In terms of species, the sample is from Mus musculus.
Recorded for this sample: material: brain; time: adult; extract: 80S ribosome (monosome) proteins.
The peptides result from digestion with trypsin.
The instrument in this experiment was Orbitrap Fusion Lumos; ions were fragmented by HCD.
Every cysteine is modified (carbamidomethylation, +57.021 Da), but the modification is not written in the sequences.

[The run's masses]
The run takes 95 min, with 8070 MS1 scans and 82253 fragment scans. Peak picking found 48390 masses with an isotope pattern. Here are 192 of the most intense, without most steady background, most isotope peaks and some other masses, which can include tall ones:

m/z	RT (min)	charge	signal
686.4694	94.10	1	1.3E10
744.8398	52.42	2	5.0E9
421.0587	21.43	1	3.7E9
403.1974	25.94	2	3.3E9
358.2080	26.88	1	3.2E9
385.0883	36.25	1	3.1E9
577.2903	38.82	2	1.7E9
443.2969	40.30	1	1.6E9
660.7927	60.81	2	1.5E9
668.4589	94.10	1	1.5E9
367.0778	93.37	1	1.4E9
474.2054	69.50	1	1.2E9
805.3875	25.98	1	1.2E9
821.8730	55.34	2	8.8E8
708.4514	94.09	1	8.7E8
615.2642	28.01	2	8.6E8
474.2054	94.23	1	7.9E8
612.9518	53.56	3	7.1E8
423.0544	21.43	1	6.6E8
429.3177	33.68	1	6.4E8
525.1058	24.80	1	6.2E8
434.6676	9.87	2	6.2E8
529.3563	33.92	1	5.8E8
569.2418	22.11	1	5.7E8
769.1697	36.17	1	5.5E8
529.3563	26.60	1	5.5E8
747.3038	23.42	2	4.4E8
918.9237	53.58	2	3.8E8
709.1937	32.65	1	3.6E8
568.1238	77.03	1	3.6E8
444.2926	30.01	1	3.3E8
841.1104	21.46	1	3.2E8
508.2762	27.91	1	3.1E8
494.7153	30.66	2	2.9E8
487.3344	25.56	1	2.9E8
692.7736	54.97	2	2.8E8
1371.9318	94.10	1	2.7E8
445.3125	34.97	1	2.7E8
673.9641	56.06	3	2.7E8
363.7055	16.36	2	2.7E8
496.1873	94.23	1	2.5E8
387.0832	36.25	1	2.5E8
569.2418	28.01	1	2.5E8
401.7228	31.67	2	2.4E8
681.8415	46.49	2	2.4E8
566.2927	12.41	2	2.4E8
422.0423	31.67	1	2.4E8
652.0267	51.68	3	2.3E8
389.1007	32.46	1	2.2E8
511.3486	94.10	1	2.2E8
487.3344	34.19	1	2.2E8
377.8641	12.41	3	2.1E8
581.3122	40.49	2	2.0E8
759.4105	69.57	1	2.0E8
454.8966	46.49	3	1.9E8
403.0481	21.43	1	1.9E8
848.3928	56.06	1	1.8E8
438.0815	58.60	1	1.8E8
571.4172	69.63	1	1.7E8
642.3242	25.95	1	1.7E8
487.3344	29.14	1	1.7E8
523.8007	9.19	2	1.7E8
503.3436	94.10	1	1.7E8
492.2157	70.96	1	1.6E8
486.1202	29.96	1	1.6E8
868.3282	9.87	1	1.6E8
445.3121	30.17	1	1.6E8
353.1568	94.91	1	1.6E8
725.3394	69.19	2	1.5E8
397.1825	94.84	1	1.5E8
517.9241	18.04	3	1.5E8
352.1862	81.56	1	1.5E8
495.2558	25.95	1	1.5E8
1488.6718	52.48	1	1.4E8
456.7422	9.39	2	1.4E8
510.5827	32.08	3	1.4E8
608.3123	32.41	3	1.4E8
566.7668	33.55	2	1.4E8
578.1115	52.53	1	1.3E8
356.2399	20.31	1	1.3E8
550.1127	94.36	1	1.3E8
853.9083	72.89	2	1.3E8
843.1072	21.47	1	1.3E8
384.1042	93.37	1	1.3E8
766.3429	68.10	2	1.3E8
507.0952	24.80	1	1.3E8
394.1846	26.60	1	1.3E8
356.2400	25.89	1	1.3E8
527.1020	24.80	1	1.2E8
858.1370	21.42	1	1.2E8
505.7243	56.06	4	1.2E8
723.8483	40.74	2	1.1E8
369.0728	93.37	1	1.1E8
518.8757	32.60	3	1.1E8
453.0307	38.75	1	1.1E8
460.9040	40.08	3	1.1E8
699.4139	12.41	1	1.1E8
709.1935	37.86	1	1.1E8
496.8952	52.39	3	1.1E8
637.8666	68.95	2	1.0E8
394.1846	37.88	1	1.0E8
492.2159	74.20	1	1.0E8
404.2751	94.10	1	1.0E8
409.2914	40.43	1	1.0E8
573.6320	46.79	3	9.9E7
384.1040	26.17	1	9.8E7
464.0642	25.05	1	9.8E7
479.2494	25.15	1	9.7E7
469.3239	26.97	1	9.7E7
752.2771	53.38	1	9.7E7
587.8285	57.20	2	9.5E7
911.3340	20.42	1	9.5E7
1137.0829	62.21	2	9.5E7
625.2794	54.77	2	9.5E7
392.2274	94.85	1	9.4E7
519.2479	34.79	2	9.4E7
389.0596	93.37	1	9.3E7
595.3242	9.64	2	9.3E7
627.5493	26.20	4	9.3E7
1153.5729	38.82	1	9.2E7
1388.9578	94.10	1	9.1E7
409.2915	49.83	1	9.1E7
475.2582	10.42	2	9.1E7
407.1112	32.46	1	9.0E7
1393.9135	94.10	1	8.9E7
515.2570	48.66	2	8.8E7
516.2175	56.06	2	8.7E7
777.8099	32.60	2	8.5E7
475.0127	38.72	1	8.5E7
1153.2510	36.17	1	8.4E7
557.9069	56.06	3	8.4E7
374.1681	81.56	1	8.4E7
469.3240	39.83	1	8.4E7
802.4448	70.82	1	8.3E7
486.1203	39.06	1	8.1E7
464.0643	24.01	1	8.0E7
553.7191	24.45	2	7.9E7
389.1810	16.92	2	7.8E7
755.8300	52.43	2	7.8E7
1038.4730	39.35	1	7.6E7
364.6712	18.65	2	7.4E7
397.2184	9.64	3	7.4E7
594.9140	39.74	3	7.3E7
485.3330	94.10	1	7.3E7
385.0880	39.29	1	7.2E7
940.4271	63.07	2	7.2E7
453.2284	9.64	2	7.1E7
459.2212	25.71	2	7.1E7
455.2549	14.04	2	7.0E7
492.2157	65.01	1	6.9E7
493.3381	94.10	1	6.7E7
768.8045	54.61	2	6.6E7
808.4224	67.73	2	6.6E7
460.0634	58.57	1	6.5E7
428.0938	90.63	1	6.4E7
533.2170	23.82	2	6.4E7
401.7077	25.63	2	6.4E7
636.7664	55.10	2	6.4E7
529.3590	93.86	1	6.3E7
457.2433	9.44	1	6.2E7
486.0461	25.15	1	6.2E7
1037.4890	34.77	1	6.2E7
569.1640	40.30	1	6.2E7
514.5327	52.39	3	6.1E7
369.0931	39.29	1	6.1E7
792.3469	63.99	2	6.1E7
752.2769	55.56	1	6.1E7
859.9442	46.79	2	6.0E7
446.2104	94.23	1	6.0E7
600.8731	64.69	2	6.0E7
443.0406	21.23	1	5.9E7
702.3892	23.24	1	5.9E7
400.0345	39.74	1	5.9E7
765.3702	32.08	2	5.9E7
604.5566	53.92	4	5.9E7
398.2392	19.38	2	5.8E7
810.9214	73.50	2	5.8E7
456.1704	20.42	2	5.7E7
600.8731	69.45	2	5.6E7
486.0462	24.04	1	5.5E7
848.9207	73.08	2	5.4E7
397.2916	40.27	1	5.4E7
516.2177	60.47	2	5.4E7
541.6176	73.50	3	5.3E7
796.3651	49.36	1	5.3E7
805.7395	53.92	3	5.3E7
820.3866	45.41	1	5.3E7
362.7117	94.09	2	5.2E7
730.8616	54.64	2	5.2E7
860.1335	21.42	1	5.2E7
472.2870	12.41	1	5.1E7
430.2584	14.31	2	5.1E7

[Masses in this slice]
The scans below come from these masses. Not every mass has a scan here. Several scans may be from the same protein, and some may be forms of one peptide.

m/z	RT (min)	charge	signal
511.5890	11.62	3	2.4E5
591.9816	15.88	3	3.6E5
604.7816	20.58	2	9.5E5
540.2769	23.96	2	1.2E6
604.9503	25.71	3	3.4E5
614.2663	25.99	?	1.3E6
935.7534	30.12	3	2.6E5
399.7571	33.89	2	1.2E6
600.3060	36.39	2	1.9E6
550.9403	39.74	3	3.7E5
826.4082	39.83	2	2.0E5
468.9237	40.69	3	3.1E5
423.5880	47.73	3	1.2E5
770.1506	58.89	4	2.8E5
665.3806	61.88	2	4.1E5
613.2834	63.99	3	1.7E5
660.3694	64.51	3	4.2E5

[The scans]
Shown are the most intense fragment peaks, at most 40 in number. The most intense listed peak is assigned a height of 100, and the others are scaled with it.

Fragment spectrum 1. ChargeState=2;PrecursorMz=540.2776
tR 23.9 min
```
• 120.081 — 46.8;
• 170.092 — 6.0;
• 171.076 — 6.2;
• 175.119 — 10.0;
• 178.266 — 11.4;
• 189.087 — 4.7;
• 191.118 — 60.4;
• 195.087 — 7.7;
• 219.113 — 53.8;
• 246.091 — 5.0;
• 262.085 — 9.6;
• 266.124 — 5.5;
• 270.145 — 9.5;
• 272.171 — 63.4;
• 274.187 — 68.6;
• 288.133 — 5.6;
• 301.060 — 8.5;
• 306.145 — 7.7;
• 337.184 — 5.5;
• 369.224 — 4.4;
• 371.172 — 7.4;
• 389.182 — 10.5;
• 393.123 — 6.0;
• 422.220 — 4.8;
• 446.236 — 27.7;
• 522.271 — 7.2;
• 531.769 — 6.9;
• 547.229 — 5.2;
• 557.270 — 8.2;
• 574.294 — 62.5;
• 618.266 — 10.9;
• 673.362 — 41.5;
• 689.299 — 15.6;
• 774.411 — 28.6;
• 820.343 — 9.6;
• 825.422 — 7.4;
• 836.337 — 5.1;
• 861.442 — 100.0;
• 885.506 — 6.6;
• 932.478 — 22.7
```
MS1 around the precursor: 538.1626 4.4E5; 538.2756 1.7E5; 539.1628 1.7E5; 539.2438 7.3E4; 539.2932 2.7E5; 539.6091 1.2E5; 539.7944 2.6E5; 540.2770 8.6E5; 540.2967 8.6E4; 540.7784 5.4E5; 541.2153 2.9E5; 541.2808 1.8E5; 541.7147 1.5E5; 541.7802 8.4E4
Suggested sequence: FASTVQGDVR
Confidence in the match: 0.99
Annotation:
175.12: y(1)+ +R
274.19: y(2)+ +V
446.24: y(4)+ +GD
574.29: y(5)+ +Q
673.36: y(6)+ +V
337.18: y(6)++
774.41: y(7)+ +T
861.44: y(8)+ +S
932.48: y(9)+ +A
219.11: b(2)+ +FA
306.15: b(3)+ +S
557.27: y(5)-NH3+
422.22: y(8)-H2O++
288.13: b(3)-H2O+
389.18: b(4)-H2O+
191.12: a(2)+
531.77: precursor-NH3++
171.08: ST-H2O internal
189.09: ST internal
120.08: imm. F
Likely co-fragmented peptide: NM(ox)MAACDPR, 2+, precursor 541.21. Ions: b(2)+ 262.09, y(2)+ 272.17, b(3)+ 393.12, y(4)+ 547.23, y(5)+ 618.27, y(6)+ 689.30, y(7)+ 820.34

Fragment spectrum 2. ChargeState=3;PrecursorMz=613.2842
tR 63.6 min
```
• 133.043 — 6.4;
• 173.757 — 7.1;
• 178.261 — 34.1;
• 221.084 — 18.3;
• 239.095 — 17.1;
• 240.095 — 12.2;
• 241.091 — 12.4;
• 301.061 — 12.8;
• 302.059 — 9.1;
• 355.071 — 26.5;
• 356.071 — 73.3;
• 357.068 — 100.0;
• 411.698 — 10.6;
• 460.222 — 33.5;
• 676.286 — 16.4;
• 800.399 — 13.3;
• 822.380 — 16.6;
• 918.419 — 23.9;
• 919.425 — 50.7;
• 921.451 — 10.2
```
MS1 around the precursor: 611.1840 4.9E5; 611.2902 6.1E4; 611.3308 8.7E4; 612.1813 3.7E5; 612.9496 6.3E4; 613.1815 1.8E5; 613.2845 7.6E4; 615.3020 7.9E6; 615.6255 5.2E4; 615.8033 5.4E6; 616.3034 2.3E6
Suggested sequence: KDDFYHLSQEDRER
Confidence in the match: 0.60
Other candidates: something else [0.40]
Annotation:
919.43: b(7)+
460.22: b(7)++

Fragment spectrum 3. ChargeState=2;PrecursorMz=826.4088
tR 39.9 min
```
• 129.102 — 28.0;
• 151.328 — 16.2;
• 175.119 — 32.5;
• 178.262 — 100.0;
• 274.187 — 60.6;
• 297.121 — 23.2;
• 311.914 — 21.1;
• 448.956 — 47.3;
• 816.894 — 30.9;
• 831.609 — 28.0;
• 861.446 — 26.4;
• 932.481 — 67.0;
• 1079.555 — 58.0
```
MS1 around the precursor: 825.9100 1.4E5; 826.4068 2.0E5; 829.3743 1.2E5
Suggested sequence: ENAEKFASTVQGDVR selected as M+1
Confidence in the match: 0.90
Annotation:
175.12: y(1)+ +R
274.19: y(2)+ +V
861.45: y(8)+
932.48: y(9)+ +A
1079.56: y(10)+ +F
297.12: b(3)-H2O+

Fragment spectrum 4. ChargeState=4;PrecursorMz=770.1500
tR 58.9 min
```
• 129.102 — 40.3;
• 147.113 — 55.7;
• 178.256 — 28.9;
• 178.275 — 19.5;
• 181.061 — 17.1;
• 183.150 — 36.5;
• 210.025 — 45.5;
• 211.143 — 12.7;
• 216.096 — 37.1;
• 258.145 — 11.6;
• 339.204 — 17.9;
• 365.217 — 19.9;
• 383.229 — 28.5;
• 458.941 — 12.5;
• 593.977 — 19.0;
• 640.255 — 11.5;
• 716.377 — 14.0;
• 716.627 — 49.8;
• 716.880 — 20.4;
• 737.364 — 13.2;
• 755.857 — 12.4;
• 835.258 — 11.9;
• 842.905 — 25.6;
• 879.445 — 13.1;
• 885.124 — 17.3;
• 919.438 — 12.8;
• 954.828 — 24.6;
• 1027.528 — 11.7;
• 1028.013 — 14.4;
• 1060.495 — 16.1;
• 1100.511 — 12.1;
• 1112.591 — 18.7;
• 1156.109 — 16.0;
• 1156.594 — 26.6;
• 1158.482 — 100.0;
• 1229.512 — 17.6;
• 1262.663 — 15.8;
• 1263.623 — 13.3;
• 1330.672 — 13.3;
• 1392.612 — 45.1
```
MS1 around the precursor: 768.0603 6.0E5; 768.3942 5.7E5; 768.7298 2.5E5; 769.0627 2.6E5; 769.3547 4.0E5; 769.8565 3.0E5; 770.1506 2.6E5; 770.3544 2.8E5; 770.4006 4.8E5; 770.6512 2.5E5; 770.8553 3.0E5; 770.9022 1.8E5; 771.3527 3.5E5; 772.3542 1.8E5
Suggested sequence: SQPLQNVSAVLQKPNPLYHQNTDMVQK
Confidence in the match: 0.90
Annotation:
147.11: y(1)+ +K
1100.51: y(9)+
737.36: y(12)++ +PLY
842.91: y(14)++ +PN
1027.53: y(17)++ +LQK
1112.59: y(19)++ +AV
1156.11: y(20)++ +S
1262.66: y(22)++ +NV
954.83: y(25)+++ +PLQ
716.38: y(25)++++
216.10: b(2)+ +SQ
129.10: y(1)-H2O+
258.15: y(2)-NH3+
339.20: QPL internal

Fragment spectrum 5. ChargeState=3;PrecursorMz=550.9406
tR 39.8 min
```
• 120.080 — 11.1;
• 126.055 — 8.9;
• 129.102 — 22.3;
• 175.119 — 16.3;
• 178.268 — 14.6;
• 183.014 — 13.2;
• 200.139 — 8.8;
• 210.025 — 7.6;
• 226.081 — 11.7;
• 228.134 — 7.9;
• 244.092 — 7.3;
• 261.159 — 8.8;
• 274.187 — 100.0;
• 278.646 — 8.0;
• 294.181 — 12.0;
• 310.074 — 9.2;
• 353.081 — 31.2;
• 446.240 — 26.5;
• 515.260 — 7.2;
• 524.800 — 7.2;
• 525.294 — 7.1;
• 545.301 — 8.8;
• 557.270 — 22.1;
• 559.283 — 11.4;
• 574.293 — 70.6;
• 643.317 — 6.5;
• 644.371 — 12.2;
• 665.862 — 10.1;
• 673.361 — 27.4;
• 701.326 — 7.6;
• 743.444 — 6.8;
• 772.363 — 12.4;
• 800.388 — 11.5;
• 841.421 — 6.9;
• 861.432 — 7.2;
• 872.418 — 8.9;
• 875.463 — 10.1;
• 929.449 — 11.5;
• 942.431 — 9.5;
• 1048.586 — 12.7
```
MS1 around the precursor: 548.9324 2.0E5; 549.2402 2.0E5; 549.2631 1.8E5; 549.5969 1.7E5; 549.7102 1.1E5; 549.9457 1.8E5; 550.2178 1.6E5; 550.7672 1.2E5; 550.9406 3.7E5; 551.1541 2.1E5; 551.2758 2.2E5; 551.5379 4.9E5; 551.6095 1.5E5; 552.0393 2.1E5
Relative to scan 1, this peptide measures about 571.26 Da heavier. The peaks in common include that scan's y(1)+, y(2)+, y(4)+, y(5)+, y(6)+ and y(8)+.
Suggested sequence: ENAEKFASTVQGDVR
Confidence in the match: 0.99
Annotation:
175.12: y(1)+ +R
274.19: y(2)+ +V
446.24: y(4)+ +GD
574.29: y(5)+ +Q
673.36: y(6)+ +V
861.43: y(8)+ +ST
244.09: b(2)+ +EN
557.27: y(5)-NH3+
278.65: y(5)-H2O++
226.08: b(2)-H2O+
701.33: b(6)-H2O+
772.36: b(7)-H2O+
200.14: VQ-CO internal
228.13: VQ internal
120.08: imm. F

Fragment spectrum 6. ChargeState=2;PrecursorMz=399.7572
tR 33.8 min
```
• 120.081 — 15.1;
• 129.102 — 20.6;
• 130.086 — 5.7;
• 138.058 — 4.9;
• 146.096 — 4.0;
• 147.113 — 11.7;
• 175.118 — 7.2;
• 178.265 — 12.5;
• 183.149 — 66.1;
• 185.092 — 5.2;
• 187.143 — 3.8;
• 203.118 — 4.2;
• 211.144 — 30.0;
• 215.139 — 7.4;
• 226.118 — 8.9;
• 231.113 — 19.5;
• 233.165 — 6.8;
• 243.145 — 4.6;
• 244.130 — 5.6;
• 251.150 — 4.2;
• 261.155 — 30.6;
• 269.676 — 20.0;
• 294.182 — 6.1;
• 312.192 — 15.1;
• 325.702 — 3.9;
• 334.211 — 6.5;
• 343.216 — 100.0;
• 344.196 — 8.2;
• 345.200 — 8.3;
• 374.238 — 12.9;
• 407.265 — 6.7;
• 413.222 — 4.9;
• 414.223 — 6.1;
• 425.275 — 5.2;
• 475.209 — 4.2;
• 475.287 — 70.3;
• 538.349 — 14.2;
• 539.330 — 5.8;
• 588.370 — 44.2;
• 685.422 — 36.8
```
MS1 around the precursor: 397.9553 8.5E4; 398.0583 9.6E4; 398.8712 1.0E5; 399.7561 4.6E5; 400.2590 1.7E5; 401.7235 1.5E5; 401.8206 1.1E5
Suggested sequence: LPITLNK
Confidence in the match: 0.90
Other candidates: IPLTINK [0.10]
The sequence fits with Ile and with Leu.
Annotation, assuming the first:
147.11: y(1)+ +K
261.16: y(2)+ +N
374.24: y(3)+ +L
475.29: y(4)+ +T
588.37: y(5)+ +I
685.42: y(6)+ +P
343.22: y(6)++
211.14: b(2)+ +LP
425.28: b(4)+ +IT
129.10: y(1)-H2O+
130.09: y(1)-NH3+
243.15: y(2)-H2O+
244.13: y(2)-NH3+
334.21: y(6)-H2O++
407.27: b(4)-H2O+
183.15: a(2)+
187.14: IT-CO internal
215.14: IT internal
294.18: PIT-H2O internal
312.19: PIT internal

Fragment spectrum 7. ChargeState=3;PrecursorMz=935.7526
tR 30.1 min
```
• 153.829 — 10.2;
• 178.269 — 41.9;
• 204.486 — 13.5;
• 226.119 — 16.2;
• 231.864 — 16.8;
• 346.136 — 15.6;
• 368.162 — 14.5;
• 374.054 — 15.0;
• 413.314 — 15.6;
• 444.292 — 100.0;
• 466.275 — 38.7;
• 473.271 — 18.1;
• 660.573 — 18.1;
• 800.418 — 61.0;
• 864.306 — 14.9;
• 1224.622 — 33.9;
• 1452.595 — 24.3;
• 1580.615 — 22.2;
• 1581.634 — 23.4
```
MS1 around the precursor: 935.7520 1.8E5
Suggested sequence: ETVRSEMCENSEQPQAQPETPTQK selected as M+1
Confidence in the match: 0.60
Other candidates: something else [0.40]
Annotation:
473.27: y(4)+
800.42: y(7)+ +PET
1224.62: y(11)+
1452.60: b(12)+
1580.62: b(13)+ +Q

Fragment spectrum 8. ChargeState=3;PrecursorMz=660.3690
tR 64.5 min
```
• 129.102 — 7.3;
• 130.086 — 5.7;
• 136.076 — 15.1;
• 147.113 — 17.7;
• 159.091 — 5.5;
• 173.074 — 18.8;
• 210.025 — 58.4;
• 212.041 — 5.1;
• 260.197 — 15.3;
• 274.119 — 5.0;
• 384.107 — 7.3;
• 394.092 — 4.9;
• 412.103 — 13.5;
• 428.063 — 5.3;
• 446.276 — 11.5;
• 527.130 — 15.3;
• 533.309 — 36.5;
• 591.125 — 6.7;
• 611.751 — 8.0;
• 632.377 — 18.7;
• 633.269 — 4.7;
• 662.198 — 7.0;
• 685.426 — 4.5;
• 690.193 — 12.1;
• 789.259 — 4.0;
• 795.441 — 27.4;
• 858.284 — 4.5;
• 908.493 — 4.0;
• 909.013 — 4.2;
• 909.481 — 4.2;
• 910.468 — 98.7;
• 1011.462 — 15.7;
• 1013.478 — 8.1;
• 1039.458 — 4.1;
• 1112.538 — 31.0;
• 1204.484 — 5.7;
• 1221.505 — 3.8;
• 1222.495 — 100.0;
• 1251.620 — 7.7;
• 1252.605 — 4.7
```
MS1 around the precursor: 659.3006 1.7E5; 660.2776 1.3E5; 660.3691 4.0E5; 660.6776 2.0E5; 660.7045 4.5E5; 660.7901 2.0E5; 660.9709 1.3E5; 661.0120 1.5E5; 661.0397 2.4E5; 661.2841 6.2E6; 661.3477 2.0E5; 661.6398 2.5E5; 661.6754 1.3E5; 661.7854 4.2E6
Suggested sequence: YGGTFQNVSVKLPITLNK
Confidence in the match: 0.60
Other candidates: something else [0.40]
Annotation:
147.11: y(1)+ +K
685.43: y(6)+
129.10: y(1)-H2O+
130.09: y(1)-NH3+
908.49: b(17)-NH3++
136.08: imm. Y

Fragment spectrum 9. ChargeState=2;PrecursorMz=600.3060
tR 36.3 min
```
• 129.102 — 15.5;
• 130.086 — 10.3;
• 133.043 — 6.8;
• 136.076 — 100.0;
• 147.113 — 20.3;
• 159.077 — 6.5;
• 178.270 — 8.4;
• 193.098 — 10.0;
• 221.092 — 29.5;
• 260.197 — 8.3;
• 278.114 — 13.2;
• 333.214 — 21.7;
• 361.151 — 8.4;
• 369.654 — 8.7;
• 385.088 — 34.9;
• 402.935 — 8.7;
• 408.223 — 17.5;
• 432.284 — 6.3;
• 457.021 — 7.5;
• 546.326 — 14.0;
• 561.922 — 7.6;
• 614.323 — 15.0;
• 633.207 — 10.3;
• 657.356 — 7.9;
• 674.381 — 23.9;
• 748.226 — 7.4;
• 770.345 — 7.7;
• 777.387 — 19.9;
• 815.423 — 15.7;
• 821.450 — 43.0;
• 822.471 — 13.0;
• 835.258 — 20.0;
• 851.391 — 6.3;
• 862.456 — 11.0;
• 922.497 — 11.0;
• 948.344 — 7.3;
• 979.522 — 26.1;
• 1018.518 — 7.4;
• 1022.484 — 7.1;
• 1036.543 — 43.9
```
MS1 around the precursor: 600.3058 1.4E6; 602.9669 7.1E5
Suggested sequence: YGGTFQNVSVK
Confidence in the match: 0.99
Annotation:
147.11: y(1)+ +K
333.21: y(3)+ +SV
432.28: y(4)+ +V
546.33: y(5)+ +N
674.38: y(6)+ +Q
821.45: y(7)+ +F
922.50: y(8)+ +T
979.52: y(9)+ +G
1036.54: y(10)+ +G
221.09: b(2)+ +YG
278.11: b(3)+ +G
129.10: y(1)-H2O+
130.09: y(1)-NH3+
657.36: y(6)-NH3+
361.15: b(4)-H2O+
193.10: a(2)+
159.08: GT internal
136.08: imm. Y

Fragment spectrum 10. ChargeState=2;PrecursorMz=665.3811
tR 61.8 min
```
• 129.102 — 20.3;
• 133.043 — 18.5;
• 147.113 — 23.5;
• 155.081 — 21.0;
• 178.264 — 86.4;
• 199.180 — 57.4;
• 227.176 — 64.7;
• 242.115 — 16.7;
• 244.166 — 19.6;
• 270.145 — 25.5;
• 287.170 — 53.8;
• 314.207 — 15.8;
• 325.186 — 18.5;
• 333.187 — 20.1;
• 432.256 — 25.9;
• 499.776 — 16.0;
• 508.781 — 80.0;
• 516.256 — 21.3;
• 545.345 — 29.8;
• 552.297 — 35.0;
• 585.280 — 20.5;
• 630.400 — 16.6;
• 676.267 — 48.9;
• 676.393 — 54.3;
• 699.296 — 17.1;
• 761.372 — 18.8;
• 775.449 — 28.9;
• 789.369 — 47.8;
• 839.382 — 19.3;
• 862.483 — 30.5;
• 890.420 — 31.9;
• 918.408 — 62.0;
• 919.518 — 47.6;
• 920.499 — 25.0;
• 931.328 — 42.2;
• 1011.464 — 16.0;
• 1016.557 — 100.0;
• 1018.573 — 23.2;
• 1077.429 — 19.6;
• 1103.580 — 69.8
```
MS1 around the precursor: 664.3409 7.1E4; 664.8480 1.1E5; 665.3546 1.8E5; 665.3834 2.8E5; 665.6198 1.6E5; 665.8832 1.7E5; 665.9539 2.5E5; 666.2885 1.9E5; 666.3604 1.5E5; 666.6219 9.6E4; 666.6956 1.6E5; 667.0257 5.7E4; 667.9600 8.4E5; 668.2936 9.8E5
Suggested sequence: LLSPGSVMLVSAR
Confidence in the match: 0.99
Annotation:
333.19: y(3)+ +SAR
432.26: y(4)+ +V
545.35: y(5)+ +L
775.45: y(7)+ +VM
862.48: y(8)+ +S
1016.56: y(10)+ +PG
508.78: y(10)++
1103.58: y(11)+ +S
552.30: y(11)++
227.18: b(2)+ +LL
314.21: b(3)+ +S
499.78: y(10)-H2O++
199.18: a(2)+
155.08: PG internal
242.12: SPG internal

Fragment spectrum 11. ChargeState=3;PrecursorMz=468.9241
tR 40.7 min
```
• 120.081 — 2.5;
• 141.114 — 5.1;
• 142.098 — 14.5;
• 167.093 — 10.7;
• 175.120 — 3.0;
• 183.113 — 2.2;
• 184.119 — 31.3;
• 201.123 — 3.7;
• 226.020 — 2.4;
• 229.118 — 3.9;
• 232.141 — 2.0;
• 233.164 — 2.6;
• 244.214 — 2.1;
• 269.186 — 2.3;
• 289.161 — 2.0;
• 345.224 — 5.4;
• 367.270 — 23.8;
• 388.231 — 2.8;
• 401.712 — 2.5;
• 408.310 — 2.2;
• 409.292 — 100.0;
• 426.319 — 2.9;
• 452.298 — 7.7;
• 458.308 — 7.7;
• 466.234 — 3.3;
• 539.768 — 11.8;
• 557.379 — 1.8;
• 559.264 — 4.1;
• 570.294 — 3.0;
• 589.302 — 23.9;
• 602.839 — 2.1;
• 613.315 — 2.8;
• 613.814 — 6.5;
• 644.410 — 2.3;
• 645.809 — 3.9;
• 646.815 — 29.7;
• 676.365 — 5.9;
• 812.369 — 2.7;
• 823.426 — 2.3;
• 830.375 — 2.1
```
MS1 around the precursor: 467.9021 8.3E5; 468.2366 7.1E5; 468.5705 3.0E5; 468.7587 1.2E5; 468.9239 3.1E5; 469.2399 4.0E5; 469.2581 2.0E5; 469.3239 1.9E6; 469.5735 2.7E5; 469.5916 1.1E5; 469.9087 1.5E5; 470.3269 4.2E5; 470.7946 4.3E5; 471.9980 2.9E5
Suggested sequence: EAGRYPSSVLLGR
Confidence in the match: 0.90
Annotation:
175.12: y(1)+ +R
232.14: y(2)+ +G
345.22: y(3)+ +L
458.31: y(4)+ +L
557.38: y(5)+ +V
644.41: y(6)+ +S
602.84: y(11)++
559.26: b(5)-H2O+
830.38: b(8)-H2O+

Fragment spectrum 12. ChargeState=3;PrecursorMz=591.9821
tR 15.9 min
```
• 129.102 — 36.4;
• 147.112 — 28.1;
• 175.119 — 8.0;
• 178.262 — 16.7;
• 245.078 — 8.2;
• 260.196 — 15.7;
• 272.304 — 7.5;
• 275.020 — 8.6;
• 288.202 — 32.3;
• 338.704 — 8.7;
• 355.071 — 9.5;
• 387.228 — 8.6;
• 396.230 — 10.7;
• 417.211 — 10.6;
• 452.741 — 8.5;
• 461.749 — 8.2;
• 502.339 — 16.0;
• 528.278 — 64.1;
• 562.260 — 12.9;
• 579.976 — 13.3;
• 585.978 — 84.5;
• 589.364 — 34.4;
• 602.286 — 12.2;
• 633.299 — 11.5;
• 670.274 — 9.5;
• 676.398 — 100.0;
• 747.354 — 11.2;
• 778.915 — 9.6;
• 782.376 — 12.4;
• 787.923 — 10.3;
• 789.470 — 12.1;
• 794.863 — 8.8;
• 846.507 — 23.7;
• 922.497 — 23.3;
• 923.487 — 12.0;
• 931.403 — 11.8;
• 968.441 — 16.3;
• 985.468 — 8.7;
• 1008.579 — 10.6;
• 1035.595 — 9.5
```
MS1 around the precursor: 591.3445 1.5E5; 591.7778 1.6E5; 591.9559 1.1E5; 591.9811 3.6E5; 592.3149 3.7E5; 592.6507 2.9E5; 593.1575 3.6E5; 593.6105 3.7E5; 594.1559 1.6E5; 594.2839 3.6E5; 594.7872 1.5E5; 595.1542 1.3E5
Suggested sequence: QAEKVQDEGISSGGKLK
Confidence in the match: 0.99
Annotation:
147.11: y(1)+ +K
260.20: y(2)+ +L
502.34: y(5)+ +GGK
589.36: y(6)+ +S
676.40: y(7)+ +S
338.70: y(7)++
789.47: y(8)+ +I
846.51: y(9)+ +G
787.92: y(15)++
985.47: b(9)+
129.10: y(1)-H2O+
778.92: y(15)-H2O++
782.38: b(7)-NH3+
968.44: b(9)-NH3+
585.98: precursor-H2O+++
245.08: DE internal

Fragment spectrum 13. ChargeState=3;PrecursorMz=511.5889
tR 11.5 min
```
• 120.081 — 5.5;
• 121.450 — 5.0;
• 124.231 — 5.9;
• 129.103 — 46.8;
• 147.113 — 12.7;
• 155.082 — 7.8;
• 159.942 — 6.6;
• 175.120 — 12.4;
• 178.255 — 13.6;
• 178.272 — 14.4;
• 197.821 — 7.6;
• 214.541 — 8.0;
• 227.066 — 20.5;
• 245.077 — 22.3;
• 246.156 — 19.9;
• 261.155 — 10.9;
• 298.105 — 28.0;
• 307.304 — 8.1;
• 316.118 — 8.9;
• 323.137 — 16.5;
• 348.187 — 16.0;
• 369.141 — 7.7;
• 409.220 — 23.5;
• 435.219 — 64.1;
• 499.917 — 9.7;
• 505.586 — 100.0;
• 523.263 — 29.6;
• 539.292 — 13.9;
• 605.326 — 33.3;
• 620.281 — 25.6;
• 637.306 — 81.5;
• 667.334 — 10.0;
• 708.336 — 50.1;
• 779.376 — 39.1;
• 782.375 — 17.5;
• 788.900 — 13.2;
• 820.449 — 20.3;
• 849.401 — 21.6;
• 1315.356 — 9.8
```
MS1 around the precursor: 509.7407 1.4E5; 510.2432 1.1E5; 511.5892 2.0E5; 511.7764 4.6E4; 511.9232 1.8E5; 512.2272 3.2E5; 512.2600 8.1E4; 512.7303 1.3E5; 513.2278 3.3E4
Compared with scan 12, this peptide measures about 241.18 Da lighter. The peaks in common include scan 12's y(1)+. Moved by the same mass, divided by the ion's charge: scan 12's y(5)+ to 261.16 (y(3)+ here), y(6)+ to 348.19 (y(4)+ here), y(7)+ to 435.22 (y(5)+ here), y(9)+ to 605.33 (y(7)+ here), y(15)++ to 667.33 (y(13)++ here).
Suggested sequence: QAEKVQDEGISSGGK
Confidence in the match: 0.99
Annotation:
147.11: y(1)+ +K
261.16: y(3)+ +GG
348.19: y(4)+ +S
435.22: y(5)+ +S
605.33: y(7)+ +GI
849.40: y(9)+ +DE
667.33: y(13)++
129.10: y(1)-H2O+
782.38: b(7)-NH3+
505.59: precursor-H2O+++
Likely co-fragmented peptide: EDAANNYAR, 2+, precursor 512.23. Ions: y(1)+ 175.12, b(2)+ 245.08, y(2)+ 246.16, y(3)+ 409.22, y(4)+ 523.26, y(5)+ 637.31, y(7)+ 779.38

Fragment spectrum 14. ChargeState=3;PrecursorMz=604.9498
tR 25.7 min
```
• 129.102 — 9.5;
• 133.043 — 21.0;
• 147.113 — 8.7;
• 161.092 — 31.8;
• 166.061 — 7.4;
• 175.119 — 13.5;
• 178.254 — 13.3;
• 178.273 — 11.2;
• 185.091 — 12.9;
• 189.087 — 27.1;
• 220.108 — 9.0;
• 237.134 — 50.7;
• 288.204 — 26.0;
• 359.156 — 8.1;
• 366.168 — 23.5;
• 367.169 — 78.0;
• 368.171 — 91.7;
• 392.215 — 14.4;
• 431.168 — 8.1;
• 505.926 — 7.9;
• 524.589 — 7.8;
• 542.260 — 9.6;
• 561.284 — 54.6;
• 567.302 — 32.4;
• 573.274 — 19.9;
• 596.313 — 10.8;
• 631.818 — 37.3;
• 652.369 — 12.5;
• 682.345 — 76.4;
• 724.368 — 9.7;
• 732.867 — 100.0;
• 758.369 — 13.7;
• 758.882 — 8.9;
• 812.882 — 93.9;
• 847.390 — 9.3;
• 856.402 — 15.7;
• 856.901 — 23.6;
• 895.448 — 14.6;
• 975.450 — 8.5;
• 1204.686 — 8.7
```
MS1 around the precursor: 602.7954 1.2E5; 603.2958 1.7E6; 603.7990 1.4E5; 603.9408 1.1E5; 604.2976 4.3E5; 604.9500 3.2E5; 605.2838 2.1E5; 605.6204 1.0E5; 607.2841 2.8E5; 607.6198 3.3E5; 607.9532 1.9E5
Suggested sequence: TSCTTESTGLDRSELR
Confidence in the match: 0.99
Annotation:
175.12: y(1)+ +R
288.20: y(2)+ +L
567.30: y(10)++
631.82: y(11)++ +E
682.35: y(12)++ +T
732.87: y(13)++ +T
812.88: y(14)++ +C
542.26: y(14)+++
856.40: y(15)++ +S
189.09: b(2)+ +TS
758.37: y(6)-NH3+
847.39: y(15)-H2O++
161.09: a(2)+
133.04: imm. C(cam)
856.90: y(15)++ isotope

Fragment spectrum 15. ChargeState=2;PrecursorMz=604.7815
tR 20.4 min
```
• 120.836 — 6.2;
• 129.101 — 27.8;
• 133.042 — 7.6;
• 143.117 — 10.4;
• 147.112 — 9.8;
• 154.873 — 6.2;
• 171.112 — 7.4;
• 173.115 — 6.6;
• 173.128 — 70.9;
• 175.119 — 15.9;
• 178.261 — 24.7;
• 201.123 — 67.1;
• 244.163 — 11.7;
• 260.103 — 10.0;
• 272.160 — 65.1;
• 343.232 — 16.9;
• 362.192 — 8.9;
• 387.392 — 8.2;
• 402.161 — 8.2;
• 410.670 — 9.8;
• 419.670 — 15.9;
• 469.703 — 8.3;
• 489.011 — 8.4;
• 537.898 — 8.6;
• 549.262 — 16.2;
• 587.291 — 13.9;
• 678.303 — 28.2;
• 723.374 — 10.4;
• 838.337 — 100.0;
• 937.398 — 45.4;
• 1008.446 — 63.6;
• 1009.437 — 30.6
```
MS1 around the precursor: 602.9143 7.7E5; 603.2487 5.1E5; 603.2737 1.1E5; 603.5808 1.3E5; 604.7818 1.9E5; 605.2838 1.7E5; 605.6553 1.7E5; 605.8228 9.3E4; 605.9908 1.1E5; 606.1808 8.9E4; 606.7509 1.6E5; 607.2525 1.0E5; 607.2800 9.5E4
Suggested sequence: SLAVCEESSAR
Confidence in the match: 0.99
Annotation:
175.12: y(1)+ +R
549.26: y(5)+
678.30: y(6)+ +E
838.34: y(7)+ +C
419.67: y(7)++
937.40: y(8)+ +V
1008.45: y(9)+ +A
201.12: b(2)+ +SL
272.16: b(3)+ +A
410.67: y(7)-H2O++
173.13: a(2)+
244.16: a(3)+
143.12: AV-CO internal
171.11: AV internal
133.04: imm. C(cam)

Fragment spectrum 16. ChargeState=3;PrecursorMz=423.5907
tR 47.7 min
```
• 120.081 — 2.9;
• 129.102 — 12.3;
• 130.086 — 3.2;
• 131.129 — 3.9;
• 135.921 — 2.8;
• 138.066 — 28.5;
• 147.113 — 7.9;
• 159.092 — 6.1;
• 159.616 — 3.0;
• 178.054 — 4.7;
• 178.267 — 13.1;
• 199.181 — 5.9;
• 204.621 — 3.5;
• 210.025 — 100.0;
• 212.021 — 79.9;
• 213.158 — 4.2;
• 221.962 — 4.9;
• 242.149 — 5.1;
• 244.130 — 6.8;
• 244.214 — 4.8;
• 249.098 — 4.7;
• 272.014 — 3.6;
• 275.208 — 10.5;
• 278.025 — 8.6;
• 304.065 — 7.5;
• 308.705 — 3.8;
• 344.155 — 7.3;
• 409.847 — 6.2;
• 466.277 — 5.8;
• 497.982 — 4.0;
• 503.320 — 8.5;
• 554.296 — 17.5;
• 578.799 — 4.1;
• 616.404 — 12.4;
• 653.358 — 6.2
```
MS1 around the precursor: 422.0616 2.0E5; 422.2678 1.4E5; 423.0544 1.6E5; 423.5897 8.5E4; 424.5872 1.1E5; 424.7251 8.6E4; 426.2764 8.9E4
Suggested sequence: (carb)-GKDPLVLLDKK
Confidence in the match: 0.80
Other candidates: something else [0.20]
Annotation:
147.11: y(1)+ +K
275.21: y(2)+ +K
503.32: y(4)+ +LD
616.40: y(5)+ +L
308.71: y(5)++
344.16: b(3)+ +(carb)-GKD
554.30: b(5)+ +PL
653.36: b(6)+ +V
129.10: y(1)-H2O+
130.09: y(1)-NH3+

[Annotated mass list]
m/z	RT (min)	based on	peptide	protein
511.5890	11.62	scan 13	QAEKVQDEGISSGGK	Rtn3
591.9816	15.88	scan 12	QAEKVQDEGISSGGKLK	Rtn3
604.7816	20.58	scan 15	SLAVCEESSAR	Arpp21 (or a close relative)
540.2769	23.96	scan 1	FASTVQGDVR	Crym
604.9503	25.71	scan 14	TSCTTESTGLDRSELR	Rtn3
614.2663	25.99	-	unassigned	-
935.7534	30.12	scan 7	ETVRSEMCENSEQPQAQPETPTQK selected as M+1 (uncertain)	Rtn3, if the peptide is right
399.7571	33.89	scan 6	LPITLNK	Ap2a2 (or a close relative)
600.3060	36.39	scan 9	YGGTFQNVSVK	Ap2a2
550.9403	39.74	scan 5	ENAEKFASTVQGDVR	Crym
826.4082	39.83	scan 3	ENAEKFASTVQGDVR selected as M+1	Crym
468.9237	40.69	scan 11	EAGRYPSSVLLGR	Rtn3
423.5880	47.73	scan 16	(carb)-GKDPLVLLDKK (uncertain)	Rtn3, if the peptide is right
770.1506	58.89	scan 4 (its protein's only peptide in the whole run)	SQPLQNVSAVLQKPNPLYHQNTDMVQK	Clint1 (rests on one peptide)
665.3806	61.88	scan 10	LLSPGSVMLVSAR	Spr
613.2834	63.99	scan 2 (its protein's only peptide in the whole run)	KDDFYHLSQEDRER (uncertain)	Vezt, if the peptide is right (rests on one peptide)
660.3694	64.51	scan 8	YGGTFQNVSVKLPITLNK (uncertain)	Ap2a2, if the peptide is right

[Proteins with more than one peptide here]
- Scans 1, 3 and 5: 2 peptides of Ketimine reductase mu-crystallin (Crym, O54983). These scans cover residues 171-185 of its 313 residues.
- Scans 6 and 9: 2 peptides of AP-2 complex subunit alpha-2 (Ap2a2, P17427). These scans cover residues 807-824 of its 938 residues. 1 of the peptides could also come from a close relative. Scan 8 may belong here too.
- Scans 11, 12, 13 and 14: 4 peptides of Reticulon-3 (Rtn3, Q9ES97). These scans cover residues 288-300, 342-357 and 693-709 of its 964 residues. Scans 7 and 16 may belong here too.